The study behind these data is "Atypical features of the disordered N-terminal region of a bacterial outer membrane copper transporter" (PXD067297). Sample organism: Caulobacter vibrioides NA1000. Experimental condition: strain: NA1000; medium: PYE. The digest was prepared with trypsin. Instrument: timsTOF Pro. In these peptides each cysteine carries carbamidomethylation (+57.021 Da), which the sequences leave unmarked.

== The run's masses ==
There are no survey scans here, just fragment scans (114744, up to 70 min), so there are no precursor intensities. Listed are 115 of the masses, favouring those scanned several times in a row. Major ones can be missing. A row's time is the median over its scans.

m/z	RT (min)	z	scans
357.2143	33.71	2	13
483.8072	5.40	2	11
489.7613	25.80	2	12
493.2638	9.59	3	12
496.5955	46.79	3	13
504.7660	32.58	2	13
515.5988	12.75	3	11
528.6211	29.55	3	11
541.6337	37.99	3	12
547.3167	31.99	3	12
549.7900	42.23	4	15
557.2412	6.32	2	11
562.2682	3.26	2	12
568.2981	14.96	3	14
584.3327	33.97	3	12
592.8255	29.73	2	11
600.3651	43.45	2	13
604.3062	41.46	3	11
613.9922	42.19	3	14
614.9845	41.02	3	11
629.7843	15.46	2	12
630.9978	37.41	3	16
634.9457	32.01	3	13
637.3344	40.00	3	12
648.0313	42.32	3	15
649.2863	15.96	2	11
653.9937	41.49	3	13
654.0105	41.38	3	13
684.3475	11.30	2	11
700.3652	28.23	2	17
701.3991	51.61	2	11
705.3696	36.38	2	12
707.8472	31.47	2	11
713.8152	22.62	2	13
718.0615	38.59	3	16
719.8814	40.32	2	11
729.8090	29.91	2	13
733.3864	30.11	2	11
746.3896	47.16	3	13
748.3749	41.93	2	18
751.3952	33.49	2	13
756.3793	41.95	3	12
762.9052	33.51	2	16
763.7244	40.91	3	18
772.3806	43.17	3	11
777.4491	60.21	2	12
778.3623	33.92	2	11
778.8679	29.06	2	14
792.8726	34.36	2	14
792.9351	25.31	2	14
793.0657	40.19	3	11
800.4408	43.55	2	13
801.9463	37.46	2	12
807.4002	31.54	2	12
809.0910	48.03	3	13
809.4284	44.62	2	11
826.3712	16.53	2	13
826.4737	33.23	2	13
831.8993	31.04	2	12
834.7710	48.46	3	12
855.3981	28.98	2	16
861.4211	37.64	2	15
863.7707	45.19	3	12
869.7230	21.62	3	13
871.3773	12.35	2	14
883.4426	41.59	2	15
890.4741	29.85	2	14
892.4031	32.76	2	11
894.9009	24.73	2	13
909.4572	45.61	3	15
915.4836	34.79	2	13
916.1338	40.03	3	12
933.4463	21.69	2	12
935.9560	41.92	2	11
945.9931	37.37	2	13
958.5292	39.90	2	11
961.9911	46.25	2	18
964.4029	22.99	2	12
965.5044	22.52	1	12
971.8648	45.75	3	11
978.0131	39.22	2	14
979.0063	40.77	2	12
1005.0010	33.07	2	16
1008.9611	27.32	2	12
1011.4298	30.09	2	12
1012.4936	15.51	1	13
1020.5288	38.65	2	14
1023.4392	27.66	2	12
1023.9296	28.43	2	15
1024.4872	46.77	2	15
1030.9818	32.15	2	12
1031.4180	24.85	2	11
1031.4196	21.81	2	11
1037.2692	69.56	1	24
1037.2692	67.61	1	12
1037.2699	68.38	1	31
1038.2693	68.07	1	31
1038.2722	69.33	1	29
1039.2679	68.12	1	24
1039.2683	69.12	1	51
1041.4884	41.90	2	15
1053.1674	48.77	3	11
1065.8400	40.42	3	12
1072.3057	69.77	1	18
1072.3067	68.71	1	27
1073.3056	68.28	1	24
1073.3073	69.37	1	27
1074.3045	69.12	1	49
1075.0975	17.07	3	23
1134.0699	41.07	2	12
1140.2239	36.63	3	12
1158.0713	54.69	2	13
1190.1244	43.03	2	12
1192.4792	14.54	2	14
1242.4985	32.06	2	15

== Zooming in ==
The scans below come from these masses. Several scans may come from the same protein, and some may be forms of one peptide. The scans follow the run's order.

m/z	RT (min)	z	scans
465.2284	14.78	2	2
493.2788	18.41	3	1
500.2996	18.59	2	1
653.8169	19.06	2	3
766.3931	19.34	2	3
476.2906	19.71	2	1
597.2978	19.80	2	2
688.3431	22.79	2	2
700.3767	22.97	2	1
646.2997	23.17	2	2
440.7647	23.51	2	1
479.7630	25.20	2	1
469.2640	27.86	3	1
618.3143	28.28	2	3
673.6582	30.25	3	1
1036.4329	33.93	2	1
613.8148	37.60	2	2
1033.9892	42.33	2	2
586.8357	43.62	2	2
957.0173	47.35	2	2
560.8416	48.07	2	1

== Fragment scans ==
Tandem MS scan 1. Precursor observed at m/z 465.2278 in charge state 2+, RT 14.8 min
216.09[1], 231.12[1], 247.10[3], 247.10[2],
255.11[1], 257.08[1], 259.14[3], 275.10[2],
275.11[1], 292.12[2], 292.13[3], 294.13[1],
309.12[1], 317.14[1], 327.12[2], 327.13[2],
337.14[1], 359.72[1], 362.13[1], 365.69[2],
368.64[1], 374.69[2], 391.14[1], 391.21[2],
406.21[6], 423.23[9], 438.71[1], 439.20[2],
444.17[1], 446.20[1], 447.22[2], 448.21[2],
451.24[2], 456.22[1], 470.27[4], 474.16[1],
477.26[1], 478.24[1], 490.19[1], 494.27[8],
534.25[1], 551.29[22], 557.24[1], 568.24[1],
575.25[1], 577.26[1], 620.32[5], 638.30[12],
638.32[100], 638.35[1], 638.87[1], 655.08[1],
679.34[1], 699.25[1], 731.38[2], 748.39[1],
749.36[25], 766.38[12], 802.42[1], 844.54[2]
Peptide call: YQSGAFTR
Estimated confidence: very strong, 99%
Other candidates: nothing close
Peak labels: 216.09 (internal QS), 259.14 (y(2)-NH3), 275.10 (b(2)-NH3), 292.13 (b(2)), 362.13 (b(3)-NH3), 374.69 (y(7)-H2O²⁺), 406.21 (y(3)-NH3), 423.23 (y(3)), 456.22 (prec-H2O²⁺), 490.19 (b(5)-NH3), 494.27 (y(4)), 551.29 (y(5)), 638.32 (y(6)), 749.36 (y(7)-NH3), 766.38 (y(7))

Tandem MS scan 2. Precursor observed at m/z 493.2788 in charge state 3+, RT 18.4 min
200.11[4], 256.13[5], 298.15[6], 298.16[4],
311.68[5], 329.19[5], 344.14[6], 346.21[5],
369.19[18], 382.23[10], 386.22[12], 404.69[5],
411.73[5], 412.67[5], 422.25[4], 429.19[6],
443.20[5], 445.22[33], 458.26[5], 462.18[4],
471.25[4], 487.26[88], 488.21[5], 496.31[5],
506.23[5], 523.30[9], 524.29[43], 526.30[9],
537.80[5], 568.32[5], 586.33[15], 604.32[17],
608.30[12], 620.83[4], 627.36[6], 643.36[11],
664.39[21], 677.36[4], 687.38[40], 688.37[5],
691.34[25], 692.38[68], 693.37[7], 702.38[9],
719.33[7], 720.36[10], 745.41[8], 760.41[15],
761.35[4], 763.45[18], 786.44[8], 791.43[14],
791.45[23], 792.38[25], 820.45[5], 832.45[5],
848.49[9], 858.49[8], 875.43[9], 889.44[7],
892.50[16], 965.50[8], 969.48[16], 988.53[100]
Peptide call: RPAQAPAVTVTAGT[-18.0106]R
Estimated confidence: very weak, 35%
Other candidates: nothing close
Peak labels: 298.15 (y(3)-NH3), 369.19 (y(4)-NH3), 386.22 (y(4)), 487.26 (y(5)), 524.29 (b(5)), 537.80 (b(11)-H2O²⁺), 568.32 (y(6)-H2O), 586.33 (y(6)), 604.32 (b(6)-NH3), 643.36 (b(14)-H2O²⁺), 664.39 (a(7)), 687.38 (y(7)), 692.38 (b(7)), 763.45 (a(8)), 786.44 (y(8)), 791.45 (b(8)), 892.50 (b(9))

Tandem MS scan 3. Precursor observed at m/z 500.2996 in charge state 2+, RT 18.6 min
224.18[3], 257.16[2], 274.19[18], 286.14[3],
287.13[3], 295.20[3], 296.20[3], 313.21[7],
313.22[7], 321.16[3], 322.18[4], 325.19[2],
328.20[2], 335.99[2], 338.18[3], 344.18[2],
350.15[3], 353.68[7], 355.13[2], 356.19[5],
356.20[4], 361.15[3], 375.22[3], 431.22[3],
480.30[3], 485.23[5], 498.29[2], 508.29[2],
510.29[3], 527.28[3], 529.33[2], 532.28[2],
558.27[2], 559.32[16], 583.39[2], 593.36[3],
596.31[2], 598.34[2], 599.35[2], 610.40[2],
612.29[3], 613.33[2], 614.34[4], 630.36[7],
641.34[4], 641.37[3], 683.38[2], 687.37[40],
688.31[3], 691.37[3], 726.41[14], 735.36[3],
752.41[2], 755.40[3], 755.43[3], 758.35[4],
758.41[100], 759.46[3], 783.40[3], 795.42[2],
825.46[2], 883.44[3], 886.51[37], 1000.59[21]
Peptide call: LKAGAGLDVR
Estimated confidence: very strong, 99%
Other candidates: nothing close
Peak labels: 224.18 (b(2)-H2O), 257.16 (y(2)-NH3), 274.19 (y(2)), 296.20 (b(3)-NH3), 313.22 (b(3)), 480.30 (b(6)-H2O), 559.32 (y(5)), 613.33 (y(6)-NH3), 630.36 (y(6)), 687.37 (y(7)), 726.41 (b(8)), 758.41 (y(8)), 886.51 (y(9))

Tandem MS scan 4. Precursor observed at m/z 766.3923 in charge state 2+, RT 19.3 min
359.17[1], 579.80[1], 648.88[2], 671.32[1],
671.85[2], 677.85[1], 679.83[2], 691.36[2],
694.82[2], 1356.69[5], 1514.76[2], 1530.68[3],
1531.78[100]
Peptide call: RSDLENSSVAVAAGR
Estimated confidence: weak, 60%
Other candidates: nothing close
Peak labels: 359.17 (b(3)), 579.80 (b(11)²⁺), 679.83 (y(14)-NH3²⁺), 1531.78 (prec)

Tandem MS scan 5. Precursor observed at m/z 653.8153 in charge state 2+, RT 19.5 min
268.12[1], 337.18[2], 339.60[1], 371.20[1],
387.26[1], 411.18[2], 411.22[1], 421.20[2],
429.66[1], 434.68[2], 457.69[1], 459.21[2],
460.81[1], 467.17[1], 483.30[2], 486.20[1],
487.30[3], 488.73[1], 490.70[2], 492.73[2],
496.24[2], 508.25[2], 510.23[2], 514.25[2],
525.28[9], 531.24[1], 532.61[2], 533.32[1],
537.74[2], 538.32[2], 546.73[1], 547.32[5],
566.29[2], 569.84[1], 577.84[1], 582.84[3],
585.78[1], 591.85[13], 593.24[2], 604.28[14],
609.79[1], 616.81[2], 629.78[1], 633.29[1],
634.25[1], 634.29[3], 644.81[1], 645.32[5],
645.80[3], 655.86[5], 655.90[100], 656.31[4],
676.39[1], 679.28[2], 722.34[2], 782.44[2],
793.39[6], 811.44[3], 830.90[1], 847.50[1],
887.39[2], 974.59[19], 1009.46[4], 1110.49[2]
Peptide call: VPTSEAGEFANGK
Estimated confidence: strong, 90%
Other candidates: nothing close
Peak labels: 371.20 (y(4)-H2O), 496.24 (b(5)-H2O), 514.25 (b(5)), 604.28 (y(12)²⁺), 644.81 (prec-H2O²⁺), 722.34 (y(7)), 793.39 (y(8)), 1009.46 (y(10)), 1110.49 (y(11))

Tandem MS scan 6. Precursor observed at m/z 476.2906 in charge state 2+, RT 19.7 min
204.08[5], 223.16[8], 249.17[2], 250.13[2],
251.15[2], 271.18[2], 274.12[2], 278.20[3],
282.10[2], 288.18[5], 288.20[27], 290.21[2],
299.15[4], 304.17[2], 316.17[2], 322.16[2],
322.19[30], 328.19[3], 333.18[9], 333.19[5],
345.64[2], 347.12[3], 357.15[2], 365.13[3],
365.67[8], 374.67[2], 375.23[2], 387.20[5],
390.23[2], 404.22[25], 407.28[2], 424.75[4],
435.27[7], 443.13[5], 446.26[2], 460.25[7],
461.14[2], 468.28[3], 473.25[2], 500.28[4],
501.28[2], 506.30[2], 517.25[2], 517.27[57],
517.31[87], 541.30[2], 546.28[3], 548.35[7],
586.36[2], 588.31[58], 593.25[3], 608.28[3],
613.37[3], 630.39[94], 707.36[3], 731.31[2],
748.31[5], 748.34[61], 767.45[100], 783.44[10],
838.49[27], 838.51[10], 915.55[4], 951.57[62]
Peptide call: LAHILATGR
Estimated confidence: very strong, 99%
Other candidates: nothing close
Peak labels: 304.17 (b(3)-H2O), 322.19 (b(3)), 333.18 (y(3)), 375.23 (y(7)-H2O²⁺), 387.20 (y(4)-NH3), 404.22 (y(4)), 407.28 (a(4)), 435.27 (b(4)), 500.28 (y(5)-NH3), 517.31 (y(5)), 548.35 (b(5)), 630.39 (y(6)), 767.45 (y(7)), 838.49 (y(8)), 951.57 (prec)
Probably co-isolated: GFCAGGDIR, 2+, precursor 476.72. Ions: 288.20 (y(2)), 460.25 (y(4)), 517.27 (y(5)), 588.31 (y(6)), 748.34 (y(7))

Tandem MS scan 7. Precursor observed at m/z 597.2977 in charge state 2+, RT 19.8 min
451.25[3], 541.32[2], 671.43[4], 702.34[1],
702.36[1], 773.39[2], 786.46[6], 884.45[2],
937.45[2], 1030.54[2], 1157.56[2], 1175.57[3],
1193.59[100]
Peptide call: YEDDLNLRR
Estimated confidence: strong, 90%
Other candidates: nothing close
Peak labels: 451.25 (y(7)²⁺), 541.32 (y(4)-NH3), 671.43 (y(5)), 786.46 (y(6)), 884.45 (y(7)-NH3), 1030.54 (y(8)), 1193.59 (prec)

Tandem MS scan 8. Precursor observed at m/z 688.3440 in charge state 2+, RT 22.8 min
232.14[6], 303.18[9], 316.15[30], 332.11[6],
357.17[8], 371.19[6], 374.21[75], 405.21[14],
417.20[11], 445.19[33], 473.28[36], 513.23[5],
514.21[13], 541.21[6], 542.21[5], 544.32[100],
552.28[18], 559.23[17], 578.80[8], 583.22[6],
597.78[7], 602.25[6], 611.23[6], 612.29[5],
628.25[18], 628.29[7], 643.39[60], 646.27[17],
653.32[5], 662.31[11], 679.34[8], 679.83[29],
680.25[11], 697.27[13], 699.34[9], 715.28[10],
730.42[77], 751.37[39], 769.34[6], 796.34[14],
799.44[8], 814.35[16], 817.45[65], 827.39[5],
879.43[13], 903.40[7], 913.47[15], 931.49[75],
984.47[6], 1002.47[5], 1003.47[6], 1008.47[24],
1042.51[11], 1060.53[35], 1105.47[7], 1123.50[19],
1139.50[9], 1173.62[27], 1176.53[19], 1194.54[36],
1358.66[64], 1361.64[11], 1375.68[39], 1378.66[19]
Peptide call: SDLENSSVAVAAGR
Estimated confidence: very strong, 99%
Other candidates: nothing close
Peak labels: 232.14 (y(2)), 303.18 (y(3)), 316.15 (b(3)), 357.17 (internal LEN), 374.21 (y(4)), 417.20 (a(4)), 445.19 (b(4)), 473.28 (y(5)), 542.21 (b(5)-NH3), 544.32 (y(6)), 559.23 (b(5)), 578.80 (y(12)-NH3²⁺), 643.39 (y(7)), 646.27 (b(6)), 679.34 (prec-H2O²⁺), 679.83 (prec-NH3²⁺), 715.28 (b(7)-H2O), 730.42 (y(8)), 799.44 (y(9)-H2O), 814.35 (b(8)-H2O), 817.45 (y(9)), 903.40 (b(9)), 931.49 (y(10)), 984.47 (b(10)-H2O), 1002.47 (b(10)), 1003.47 (b(10) 13C), 1060.53 (y(11)), 1173.62 (y(12)), 1375.68 (prec)

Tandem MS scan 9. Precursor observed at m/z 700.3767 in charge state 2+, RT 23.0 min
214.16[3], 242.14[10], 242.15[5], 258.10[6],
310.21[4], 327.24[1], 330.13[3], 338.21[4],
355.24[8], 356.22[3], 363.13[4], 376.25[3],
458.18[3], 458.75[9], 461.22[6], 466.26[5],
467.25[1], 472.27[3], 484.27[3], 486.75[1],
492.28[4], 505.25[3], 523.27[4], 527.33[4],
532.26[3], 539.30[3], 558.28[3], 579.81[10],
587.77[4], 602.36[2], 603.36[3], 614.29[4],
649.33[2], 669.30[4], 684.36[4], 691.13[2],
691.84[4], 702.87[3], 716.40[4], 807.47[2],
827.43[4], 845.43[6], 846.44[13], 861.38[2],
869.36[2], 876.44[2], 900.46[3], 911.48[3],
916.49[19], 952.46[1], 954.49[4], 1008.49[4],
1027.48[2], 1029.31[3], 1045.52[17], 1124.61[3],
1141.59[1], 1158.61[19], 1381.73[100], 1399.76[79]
Peptide call: QLIEAENIDAKR
Estimated confidence: very strong, 99%
Other candidates: nothing close
Peak labels: 214.16 (a(2)), 242.15 (b(2)), 327.24 (a(3)), 330.13 (internal EAE), 338.21 (b(3)-NH3), 355.24 (b(3)), 356.22 (internal LIE), 458.75 (y(8)²⁺), 466.26 (b(4)-H2O), 467.25 (b(4)-NH3), 484.27 (b(4)), 523.27 (y(9)²⁺), 579.81 (y(10)²⁺), 602.36 (y(5)), 684.36 (b(6)), 716.40 (y(6)), 827.43 (y(7)-H2O), 911.48 (b(8)), 916.49 (y(8)), 1008.49 (b(9)-H2O), 1045.52 (y(9)), 1141.59 (y(10)-NH3), 1158.61 (y(10)), 1399.76 (prec)

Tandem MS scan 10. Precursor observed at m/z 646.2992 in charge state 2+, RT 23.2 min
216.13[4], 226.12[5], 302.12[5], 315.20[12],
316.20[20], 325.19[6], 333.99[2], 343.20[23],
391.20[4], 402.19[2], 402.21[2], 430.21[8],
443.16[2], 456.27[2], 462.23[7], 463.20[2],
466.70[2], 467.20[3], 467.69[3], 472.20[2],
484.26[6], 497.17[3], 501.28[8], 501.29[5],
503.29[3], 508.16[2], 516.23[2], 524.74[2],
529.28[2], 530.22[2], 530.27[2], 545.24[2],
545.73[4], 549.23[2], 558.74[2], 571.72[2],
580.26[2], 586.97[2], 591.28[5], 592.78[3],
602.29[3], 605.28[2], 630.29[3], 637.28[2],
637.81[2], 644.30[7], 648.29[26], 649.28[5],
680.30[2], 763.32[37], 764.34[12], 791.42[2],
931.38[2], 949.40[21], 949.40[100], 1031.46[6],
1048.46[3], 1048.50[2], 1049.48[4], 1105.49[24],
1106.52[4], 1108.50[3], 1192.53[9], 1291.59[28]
Peptide call: VSGVWDGEAESR
Estimated confidence: very strong, 99%
Other candidates: nothing close
Peak labels: 216.13 (a(3)), 226.12 (b(3)-H2O), 315.20 (a(4)), 325.19 (b(4)-H2O), 343.20 (b(4)), 391.20 (y(3)), 430.21 (internal SGVW), 462.23 (y(4)), 501.28 (a(5)), 516.23 (y(9)-NH3²⁺), 524.74 (y(9)²⁺), 529.28 (b(5)), 591.28 (y(5)), 630.29 (y(6)-H2O), 637.28 (prec-H2O²⁺), 644.30 (b(6)), 648.29 (y(6)), 763.32 (y(7)), 931.38 (y(8)-H2O), 949.40 (y(8)), 1031.46 (y(9)-NH3), 1048.46 (y(9)), 1105.49 (y(10)), 1192.53 (y(11)), 1291.59 (prec)

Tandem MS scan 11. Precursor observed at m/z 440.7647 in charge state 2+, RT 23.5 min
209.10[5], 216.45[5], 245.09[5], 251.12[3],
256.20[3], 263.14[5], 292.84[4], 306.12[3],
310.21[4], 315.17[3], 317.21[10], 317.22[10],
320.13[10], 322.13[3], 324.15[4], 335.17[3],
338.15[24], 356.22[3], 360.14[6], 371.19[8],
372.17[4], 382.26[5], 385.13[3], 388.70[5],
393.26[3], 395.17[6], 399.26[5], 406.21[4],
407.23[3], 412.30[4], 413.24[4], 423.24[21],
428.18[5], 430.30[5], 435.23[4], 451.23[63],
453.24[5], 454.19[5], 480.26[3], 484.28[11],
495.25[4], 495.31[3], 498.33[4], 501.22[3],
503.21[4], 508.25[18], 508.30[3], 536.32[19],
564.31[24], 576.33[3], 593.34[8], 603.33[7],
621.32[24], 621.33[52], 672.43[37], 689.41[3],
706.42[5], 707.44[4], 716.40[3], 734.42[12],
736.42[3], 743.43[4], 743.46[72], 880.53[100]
Peptide call: HAELIGLK
Estimated confidence: very strong, 99%
Other candidates: nothing close
Peak labels: 209.10 (b(2)), 317.22 (y(3)), 320.13 (b(3)-H2O), 338.15 (b(3)), 356.22 (internal ELI), 423.24 (a(4)), 430.30 (y(4)), 451.23 (b(4)), 536.32 (a(5)), 564.31 (b(5)), 593.34 (a(6)), 603.33 (b(6)-H2O), 621.33 (b(6)), 672.43 (y(6)), 706.42 (a(7)), 716.40 (b(7)-H2O), 734.42 (b(7)), 743.46 (y(7)), 880.53 (prec)

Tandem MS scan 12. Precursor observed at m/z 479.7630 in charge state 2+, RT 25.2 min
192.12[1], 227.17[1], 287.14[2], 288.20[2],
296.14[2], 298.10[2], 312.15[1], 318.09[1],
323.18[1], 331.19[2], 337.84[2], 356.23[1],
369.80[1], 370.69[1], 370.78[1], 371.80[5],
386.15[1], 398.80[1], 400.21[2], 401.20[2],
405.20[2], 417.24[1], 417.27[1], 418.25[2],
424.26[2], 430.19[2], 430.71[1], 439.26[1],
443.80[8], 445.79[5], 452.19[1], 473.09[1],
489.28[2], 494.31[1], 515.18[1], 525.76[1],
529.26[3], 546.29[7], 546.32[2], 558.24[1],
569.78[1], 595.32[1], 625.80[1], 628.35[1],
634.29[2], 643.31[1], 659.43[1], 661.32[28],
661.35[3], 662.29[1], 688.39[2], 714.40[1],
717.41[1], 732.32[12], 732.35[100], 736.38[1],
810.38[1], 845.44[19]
Peptide call: LIADEIER
Estimated confidence: very strong, 99%
Other candidates: nothing close
Peak labels: 227.17 (b(2)), 287.14 (y(2)-NH3), 417.24 (y(3)), 529.26 (y(4)-NH3), 546.29 (y(4)), 643.31 (y(5)-H2O), 661.32 (y(5)), 732.35 (y(6)), 845.44 (y(7))

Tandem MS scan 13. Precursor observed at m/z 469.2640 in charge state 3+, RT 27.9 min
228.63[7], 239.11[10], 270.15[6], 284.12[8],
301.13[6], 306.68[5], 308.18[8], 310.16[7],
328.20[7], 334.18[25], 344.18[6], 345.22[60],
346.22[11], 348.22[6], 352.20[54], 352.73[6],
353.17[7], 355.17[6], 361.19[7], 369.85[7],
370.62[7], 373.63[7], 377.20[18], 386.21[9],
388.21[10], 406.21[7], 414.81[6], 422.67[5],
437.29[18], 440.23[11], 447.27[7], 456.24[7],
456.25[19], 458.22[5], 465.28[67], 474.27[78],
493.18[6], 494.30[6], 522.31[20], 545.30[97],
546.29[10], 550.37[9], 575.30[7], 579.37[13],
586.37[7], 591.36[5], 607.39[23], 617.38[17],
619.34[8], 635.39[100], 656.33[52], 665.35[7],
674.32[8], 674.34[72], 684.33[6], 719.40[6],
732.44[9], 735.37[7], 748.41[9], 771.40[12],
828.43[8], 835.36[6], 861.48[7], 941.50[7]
Peptide call: ITHIIGPEAEGLR
Estimated confidence: very strong, 99%
Other candidates: nothing close
Peak labels: 228.63 (y(4)-H2O²⁺), 239.11 (internal TH), 284.12 (internal GPE), 328.20 (y(3)-NH3), 345.22 (y(3)), 352.20 (b(3)), 377.20 (y(7)-H2O²⁺), 386.21 (y(7)²⁺), 437.29 (a(4)), 456.25 (y(4)-H2O), 465.28 (b(4)), 474.27 (y(4)), 545.30 (y(5)), 607.39 (a(6)), 617.38 (b(6)-H2O), 635.39 (b(6)), 656.33 (y(6)-H2O), 674.34 (y(6)), 732.44 (b(7)), 771.40 (y(7)), 828.43 (y(8)), 861.48 (b(8)), 941.50 (y(9))

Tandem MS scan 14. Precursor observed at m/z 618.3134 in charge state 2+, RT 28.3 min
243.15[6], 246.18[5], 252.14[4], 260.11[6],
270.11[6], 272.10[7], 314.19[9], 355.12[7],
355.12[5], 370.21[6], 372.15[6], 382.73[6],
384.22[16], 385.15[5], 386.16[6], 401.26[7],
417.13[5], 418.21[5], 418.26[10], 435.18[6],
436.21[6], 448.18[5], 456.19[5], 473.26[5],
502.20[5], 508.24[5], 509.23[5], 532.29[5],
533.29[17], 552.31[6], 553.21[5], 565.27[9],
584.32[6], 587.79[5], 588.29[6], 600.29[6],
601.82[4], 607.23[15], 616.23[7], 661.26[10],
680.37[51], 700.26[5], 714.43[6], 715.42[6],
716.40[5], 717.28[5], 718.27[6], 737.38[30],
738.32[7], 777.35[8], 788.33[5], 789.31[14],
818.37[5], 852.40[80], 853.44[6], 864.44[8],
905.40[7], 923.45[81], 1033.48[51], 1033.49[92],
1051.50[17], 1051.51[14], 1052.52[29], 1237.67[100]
Peptide call: ALQADGFDTAVK
Estimated confidence: very strong, 99%
Other candidates: nothing close
Peak labels: 246.18 (y(2)), 372.15 (internal QADG), 384.22 (b(4)), 418.26 (y(4)), 533.29 (y(5)), 680.37 (y(6)), 737.38 (y(7)), 818.37 (b(8)), 852.40 (y(8)), 923.45 (y(9)), 1033.49 (y(10)-H2O), 1051.50 (y(10))

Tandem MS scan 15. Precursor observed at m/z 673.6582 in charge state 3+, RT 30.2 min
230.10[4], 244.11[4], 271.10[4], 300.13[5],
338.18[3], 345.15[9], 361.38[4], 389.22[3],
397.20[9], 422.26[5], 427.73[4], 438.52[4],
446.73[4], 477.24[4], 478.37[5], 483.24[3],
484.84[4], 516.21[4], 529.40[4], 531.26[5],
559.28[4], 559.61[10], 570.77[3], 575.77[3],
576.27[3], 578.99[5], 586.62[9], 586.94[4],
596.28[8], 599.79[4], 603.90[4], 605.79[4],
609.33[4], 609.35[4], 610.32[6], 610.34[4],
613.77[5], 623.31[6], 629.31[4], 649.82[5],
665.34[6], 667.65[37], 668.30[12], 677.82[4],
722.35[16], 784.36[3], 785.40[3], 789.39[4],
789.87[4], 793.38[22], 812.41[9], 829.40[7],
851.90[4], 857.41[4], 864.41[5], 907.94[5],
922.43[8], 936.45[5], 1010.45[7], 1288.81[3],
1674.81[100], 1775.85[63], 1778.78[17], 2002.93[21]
Peptide call: GWTPDRVPTSEAGEFANGK
Estimated confidence: very strong, 99%
Other candidates: nothing close
Peak labels: 244.11 (b(2)), 345.15 (b(3)), 389.22 (y(4)), 397.20 (y(8)²⁺), 665.34 (y(6)), 667.65 (prec-H2O³⁺), 677.82 (b(13)²⁺), 722.35 (y(7)), 789.39 (y(15)²⁺), 793.38 (y(8)), 812.41 (b(7)), 829.40 (y(16)-NH3²⁺), 922.43 (y(9)), 1674.81 (y(16)), 1775.85 (y(17))

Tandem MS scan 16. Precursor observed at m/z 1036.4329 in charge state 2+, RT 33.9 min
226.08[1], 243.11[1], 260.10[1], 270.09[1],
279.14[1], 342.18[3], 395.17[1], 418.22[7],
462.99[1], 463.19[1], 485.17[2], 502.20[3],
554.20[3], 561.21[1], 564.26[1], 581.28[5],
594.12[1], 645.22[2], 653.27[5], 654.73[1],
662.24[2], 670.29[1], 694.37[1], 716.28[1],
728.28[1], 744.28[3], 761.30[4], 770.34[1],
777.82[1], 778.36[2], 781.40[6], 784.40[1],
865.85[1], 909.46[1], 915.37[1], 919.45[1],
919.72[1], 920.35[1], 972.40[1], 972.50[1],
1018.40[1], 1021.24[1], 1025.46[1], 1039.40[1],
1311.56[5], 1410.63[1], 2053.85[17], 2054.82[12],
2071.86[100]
Peptide call: QNVCCVGDDDQSIYGWR
Estimated confidence: very strong, 99%
Other candidates: nothing close
Peak labels: 226.08 (b(2)-NH3), 243.11 (b(2)), 342.18 (b(3)), 418.22 (y(3)), 485.17 (b(4)-NH3), 502.20 (b(4)), 564.26 (y(4)-NH3), 581.28 (y(4)), 645.22 (b(5)-NH3), 662.24 (b(5)), 694.37 (y(5)), 744.28 (b(6)-NH3), 761.30 (b(6)), 781.40 (y(6)), 865.85 (y(14)²⁺), 909.46 (y(7)), 915.37 (y(15)²⁺), 972.40 (y(16)²⁺), 1311.56 (y(11)), 1410.63 (y(12)), 2071.86 (prec)

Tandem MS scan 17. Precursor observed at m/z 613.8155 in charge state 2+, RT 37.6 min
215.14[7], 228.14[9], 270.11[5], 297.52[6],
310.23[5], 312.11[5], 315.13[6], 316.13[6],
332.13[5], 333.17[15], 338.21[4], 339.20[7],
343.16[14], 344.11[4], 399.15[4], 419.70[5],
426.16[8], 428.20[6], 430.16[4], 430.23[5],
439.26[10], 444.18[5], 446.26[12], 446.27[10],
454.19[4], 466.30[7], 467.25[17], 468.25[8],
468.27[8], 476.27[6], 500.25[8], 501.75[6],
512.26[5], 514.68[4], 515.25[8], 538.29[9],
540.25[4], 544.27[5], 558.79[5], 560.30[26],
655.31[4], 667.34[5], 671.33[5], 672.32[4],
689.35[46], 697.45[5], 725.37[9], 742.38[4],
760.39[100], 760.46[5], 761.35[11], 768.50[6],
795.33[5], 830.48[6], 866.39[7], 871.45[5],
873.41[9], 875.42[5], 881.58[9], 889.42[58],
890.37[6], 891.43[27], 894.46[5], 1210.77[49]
Peptide call: [-17.0265]-QLIEAENIDAK
Estimated confidence: very strong, 99%
Other candidates: nothing close
Peak labels: 315.13 (internal AEN), 333.17 (y(3)), 338.21 (b(3)), 343.16 (internal NID), 446.26 (y(4)), 467.25 (b(4)), 501.75 (y(9)²⁺), 538.29 (b(5)), 560.30 (y(5)), 667.34 (b(6)), 671.33 (y(6)-H2O), 672.32 (y(6)-NH3), 689.35 (y(6)), 742.38 (y(7)-H2O), 760.39 (y(7)), 889.42 (y(8)), 894.46 (b(8))

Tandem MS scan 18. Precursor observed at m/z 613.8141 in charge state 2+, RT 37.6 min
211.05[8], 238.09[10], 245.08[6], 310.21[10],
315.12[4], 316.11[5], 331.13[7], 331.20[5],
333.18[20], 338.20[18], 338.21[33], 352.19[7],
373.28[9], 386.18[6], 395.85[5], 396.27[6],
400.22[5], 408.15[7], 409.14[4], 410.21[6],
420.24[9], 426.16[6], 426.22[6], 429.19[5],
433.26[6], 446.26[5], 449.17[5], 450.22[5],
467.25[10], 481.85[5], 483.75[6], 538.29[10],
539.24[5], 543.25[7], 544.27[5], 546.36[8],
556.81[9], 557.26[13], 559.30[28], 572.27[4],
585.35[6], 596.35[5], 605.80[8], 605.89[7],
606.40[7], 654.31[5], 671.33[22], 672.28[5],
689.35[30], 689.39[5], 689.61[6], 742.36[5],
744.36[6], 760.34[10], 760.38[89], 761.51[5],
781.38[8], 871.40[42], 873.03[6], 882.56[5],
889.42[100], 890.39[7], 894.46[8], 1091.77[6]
Same precursor as scan 17 and at about the same time. Shared peaks include scan 17's b(4), b(5), b(8), y(3), y(4), y(6), y(7) and y(8).
Peptide call: [-17.0265]-QLIEAENIDAK
Estimated confidence: very strong, 99%
Other candidates: nothing close
Peak labels: 310.21 (a(3)), 333.18 (y(3)), 338.21 (b(3)), 446.26 (y(4)), 450.22 (b(4)-NH3), 467.25 (b(4)), 538.29 (b(5)), 671.33 (y(6)-H2O), 689.35 (y(6)), 742.36 (y(7)-H2O), 760.38 (y(7)), 781.38 (b(7)), 871.40 (y(8)-H2O), 889.42 (y(8)), 894.46 (b(8))

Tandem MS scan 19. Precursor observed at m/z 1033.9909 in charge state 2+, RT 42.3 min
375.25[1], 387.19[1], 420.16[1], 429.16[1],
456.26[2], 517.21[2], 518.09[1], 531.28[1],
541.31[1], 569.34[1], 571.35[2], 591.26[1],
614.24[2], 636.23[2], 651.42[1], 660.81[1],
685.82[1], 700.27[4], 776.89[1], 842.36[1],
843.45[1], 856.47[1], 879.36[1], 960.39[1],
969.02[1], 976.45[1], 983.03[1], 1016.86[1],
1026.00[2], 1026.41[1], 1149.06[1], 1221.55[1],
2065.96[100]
Peptide call: PDTDSPSPIGDFPGDLPSPR
Estimated confidence: weak, 60%
Other candidates: nothing close
Peak labels: 429.16 (b(4)), 456.26 (y(4)), 569.34 (y(5)), 700.27 (b(7)), 976.45 (y(19)-H2O²⁺)

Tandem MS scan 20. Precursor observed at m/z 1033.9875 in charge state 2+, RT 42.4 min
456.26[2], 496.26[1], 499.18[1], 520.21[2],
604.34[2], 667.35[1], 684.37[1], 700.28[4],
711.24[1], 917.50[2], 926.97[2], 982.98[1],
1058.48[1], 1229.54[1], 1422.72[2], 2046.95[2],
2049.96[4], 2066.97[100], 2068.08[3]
Peptide call: PDTDSPSPIGDFPGDLPSPR
Estimated confidence: weak, 60%
Other candidates: nothing close
Peak labels: 456.26 (y(4)), 667.35 (y(6)-NH3), 684.37 (y(6)), 700.28 (b(7)), 1229.54 (b(12)), 2066.97 (prec)

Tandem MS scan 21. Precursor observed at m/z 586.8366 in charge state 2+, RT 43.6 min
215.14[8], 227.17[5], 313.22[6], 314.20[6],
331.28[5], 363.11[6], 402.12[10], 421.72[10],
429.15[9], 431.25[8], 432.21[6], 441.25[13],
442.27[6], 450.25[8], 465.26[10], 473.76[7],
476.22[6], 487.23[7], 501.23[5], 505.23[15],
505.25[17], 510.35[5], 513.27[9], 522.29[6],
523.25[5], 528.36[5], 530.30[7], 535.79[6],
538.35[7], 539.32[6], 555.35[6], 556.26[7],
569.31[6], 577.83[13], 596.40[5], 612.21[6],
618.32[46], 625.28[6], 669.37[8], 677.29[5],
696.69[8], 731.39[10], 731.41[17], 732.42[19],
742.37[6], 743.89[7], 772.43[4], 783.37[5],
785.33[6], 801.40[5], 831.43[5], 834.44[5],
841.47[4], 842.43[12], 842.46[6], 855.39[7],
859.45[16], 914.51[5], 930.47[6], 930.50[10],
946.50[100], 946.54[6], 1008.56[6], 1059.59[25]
Peptide call: ILSQIIDGWK
Estimated confidence: very strong, 99%
Other candidates: nothing close
Peak labels: 314.20 (b(3)), 421.72 (y(7)-NH3²⁺), 442.27 (b(4)), 473.76 (y(8)²⁺), 487.23 (y(4)-H2O), 505.25 (y(4)), 530.30 (y(9)²⁺), 555.35 (b(5)), 577.83 (prec-H2O²⁺), 618.32 (y(5)), 731.41 (y(6)), 841.47 (y(7)-H2O), 842.43 (y(7)-NH3), 859.45 (y(7)), 946.50 (y(8)), 1008.56 (b(9)-H2O), 1059.59 (y(9))

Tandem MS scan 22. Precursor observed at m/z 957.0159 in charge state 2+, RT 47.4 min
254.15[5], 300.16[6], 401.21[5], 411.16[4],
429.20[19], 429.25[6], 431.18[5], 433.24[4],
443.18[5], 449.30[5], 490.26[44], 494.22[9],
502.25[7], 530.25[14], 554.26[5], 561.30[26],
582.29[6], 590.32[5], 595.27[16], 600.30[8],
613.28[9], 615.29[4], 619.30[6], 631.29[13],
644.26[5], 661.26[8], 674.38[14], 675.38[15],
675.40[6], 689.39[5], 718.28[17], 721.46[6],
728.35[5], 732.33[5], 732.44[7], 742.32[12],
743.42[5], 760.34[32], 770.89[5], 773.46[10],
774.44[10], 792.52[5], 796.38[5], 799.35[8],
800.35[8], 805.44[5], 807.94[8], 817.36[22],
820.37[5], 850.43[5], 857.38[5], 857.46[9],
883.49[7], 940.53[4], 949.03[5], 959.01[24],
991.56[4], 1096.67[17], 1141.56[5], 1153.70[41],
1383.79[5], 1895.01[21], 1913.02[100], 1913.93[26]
Peptide call: EAVETTEGPLLVLAGAGTGK
Estimated confidence: very strong, 99%
Other candidates: nothing close
Peak labels: 300.16 (b(3)), 401.21 (a(4)), 429.20 (b(4)), 433.24 (y(5)), 490.26 (y(6)), 502.25 (a(5)), 530.25 (b(5)), 561.30 (y(7)), 613.28 (b(6)-H2O), 631.29 (b(6)), 674.38 (y(8)), 742.32 (b(7)-H2O), 760.34 (b(7)), 773.46 (y(9)), 799.35 (b(8)-H2O), 817.36 (b(8)), 883.49 (y(19)-H2O²⁺), 1096.67 (y(12)), 1153.70 (y(13)), 1383.79 (y(15)), 1913.02 (prec)

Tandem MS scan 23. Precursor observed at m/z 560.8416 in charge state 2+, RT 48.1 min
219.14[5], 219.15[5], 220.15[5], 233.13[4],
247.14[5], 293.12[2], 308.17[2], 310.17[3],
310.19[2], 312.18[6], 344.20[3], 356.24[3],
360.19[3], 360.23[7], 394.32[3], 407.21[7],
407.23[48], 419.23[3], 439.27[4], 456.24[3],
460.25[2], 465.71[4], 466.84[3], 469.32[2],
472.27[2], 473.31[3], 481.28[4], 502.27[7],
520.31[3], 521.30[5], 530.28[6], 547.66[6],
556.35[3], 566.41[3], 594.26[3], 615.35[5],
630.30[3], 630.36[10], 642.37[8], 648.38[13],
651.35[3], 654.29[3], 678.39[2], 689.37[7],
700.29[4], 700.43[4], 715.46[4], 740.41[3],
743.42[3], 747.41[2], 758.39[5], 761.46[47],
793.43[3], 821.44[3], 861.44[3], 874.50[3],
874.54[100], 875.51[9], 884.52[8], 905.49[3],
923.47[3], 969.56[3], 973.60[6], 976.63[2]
Peptide call: FVLLQIPYK
Estimated confidence: very strong, 99%
Other candidates: nothing close
Peak labels: 219.15 (a(2)), 310.17 (y(2)), 360.23 (b(3)), 407.23 (y(3)), 473.31 (b(4)), 502.27 (internal QIPY), 520.31 (y(4)), 648.38 (y(5)), 761.46 (y(6)), 874.54 (y(7)), 973.60 (y(8))

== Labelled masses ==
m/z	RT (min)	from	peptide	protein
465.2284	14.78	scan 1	YQSGAFTR	Iron-regulated outer membrane virulence protein (A0A0H3C8V7)
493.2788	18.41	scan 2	RPAQAPAVTVTAGT[-18.0106]R (only a guess)	Iron-regulated outer membrane virulence protein (A0A0H3C8V7), if the peptide is right
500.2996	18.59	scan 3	LKAGAGLDVR	Iron-regulated outer membrane virulence protein (A0A0H3C8V7)
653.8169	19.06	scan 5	VPTSEAGEFANGK	uvrD
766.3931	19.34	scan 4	RSDLENSSVAVAAGR (uncertain)	Iron-regulated outer membrane virulence protein (A0A0H3C8V7), if the peptide is right
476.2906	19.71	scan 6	LAHILATGR	uvrD
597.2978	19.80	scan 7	YEDDLNLRR	Iron-regulated outer membrane virulence protein (A0A0H3C8V7)
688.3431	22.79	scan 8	SDLENSSVAVAAGR	Iron-regulated outer membrane virulence protein (A0A0H3C8V7)
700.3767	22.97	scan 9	QLIEAENIDAKR	uvrD
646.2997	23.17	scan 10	VSGVWDGEAESR	uvrD
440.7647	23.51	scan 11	HAELIGLK	uvrD
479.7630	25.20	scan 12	LIADEIER	uvrD
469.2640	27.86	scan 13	ITHIIGPEAEGLR	uvrD
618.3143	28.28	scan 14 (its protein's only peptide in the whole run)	ALQADGFDTAVK	rlmJ (rests on one peptide)
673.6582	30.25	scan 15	GWTPDRVPTSEAGEFANGK	uvrD
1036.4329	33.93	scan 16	QNVCCVGDDDQSIYGWR	uvrD
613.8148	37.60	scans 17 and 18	[-17.0265]-QLIEAENIDAK	uvrD
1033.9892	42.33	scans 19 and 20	PDTDSPSPIGDFPGDLPSPR (uncertain)	uvrD, if the peptide is right
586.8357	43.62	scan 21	ILSQIIDGWK	uvrD
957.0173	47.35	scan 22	EAVETTEGPLLVLAGAGTGK	uvrD
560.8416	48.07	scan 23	FVLLQIPYK	uvrD

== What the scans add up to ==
- Scans 1, 3, 7 and 8: 4 peptides of Iron-regulated outer membrane virulence protein (CCNA_01196, A0A0H3C8V7). These scans cover residues 263-276, 327-334 and 592-610 of its 659 residues. Scans 2 and 4 may belong here too.
- Scans 5, 6, 9, 10, 11, 12, 13, 15, 16, 17, 18, 21, 22 and 23: 13 peptides of DNA 3'-5' helicase (uvrD, A0A0H3C7U0). These scans cover residues 49-68, 76-84, 107-119, 135-142, 159-170, 175-184, 187-205, 277-293, 356-375 and 403-411 of its 805 residues. Scans 19 and 20 may belong here too.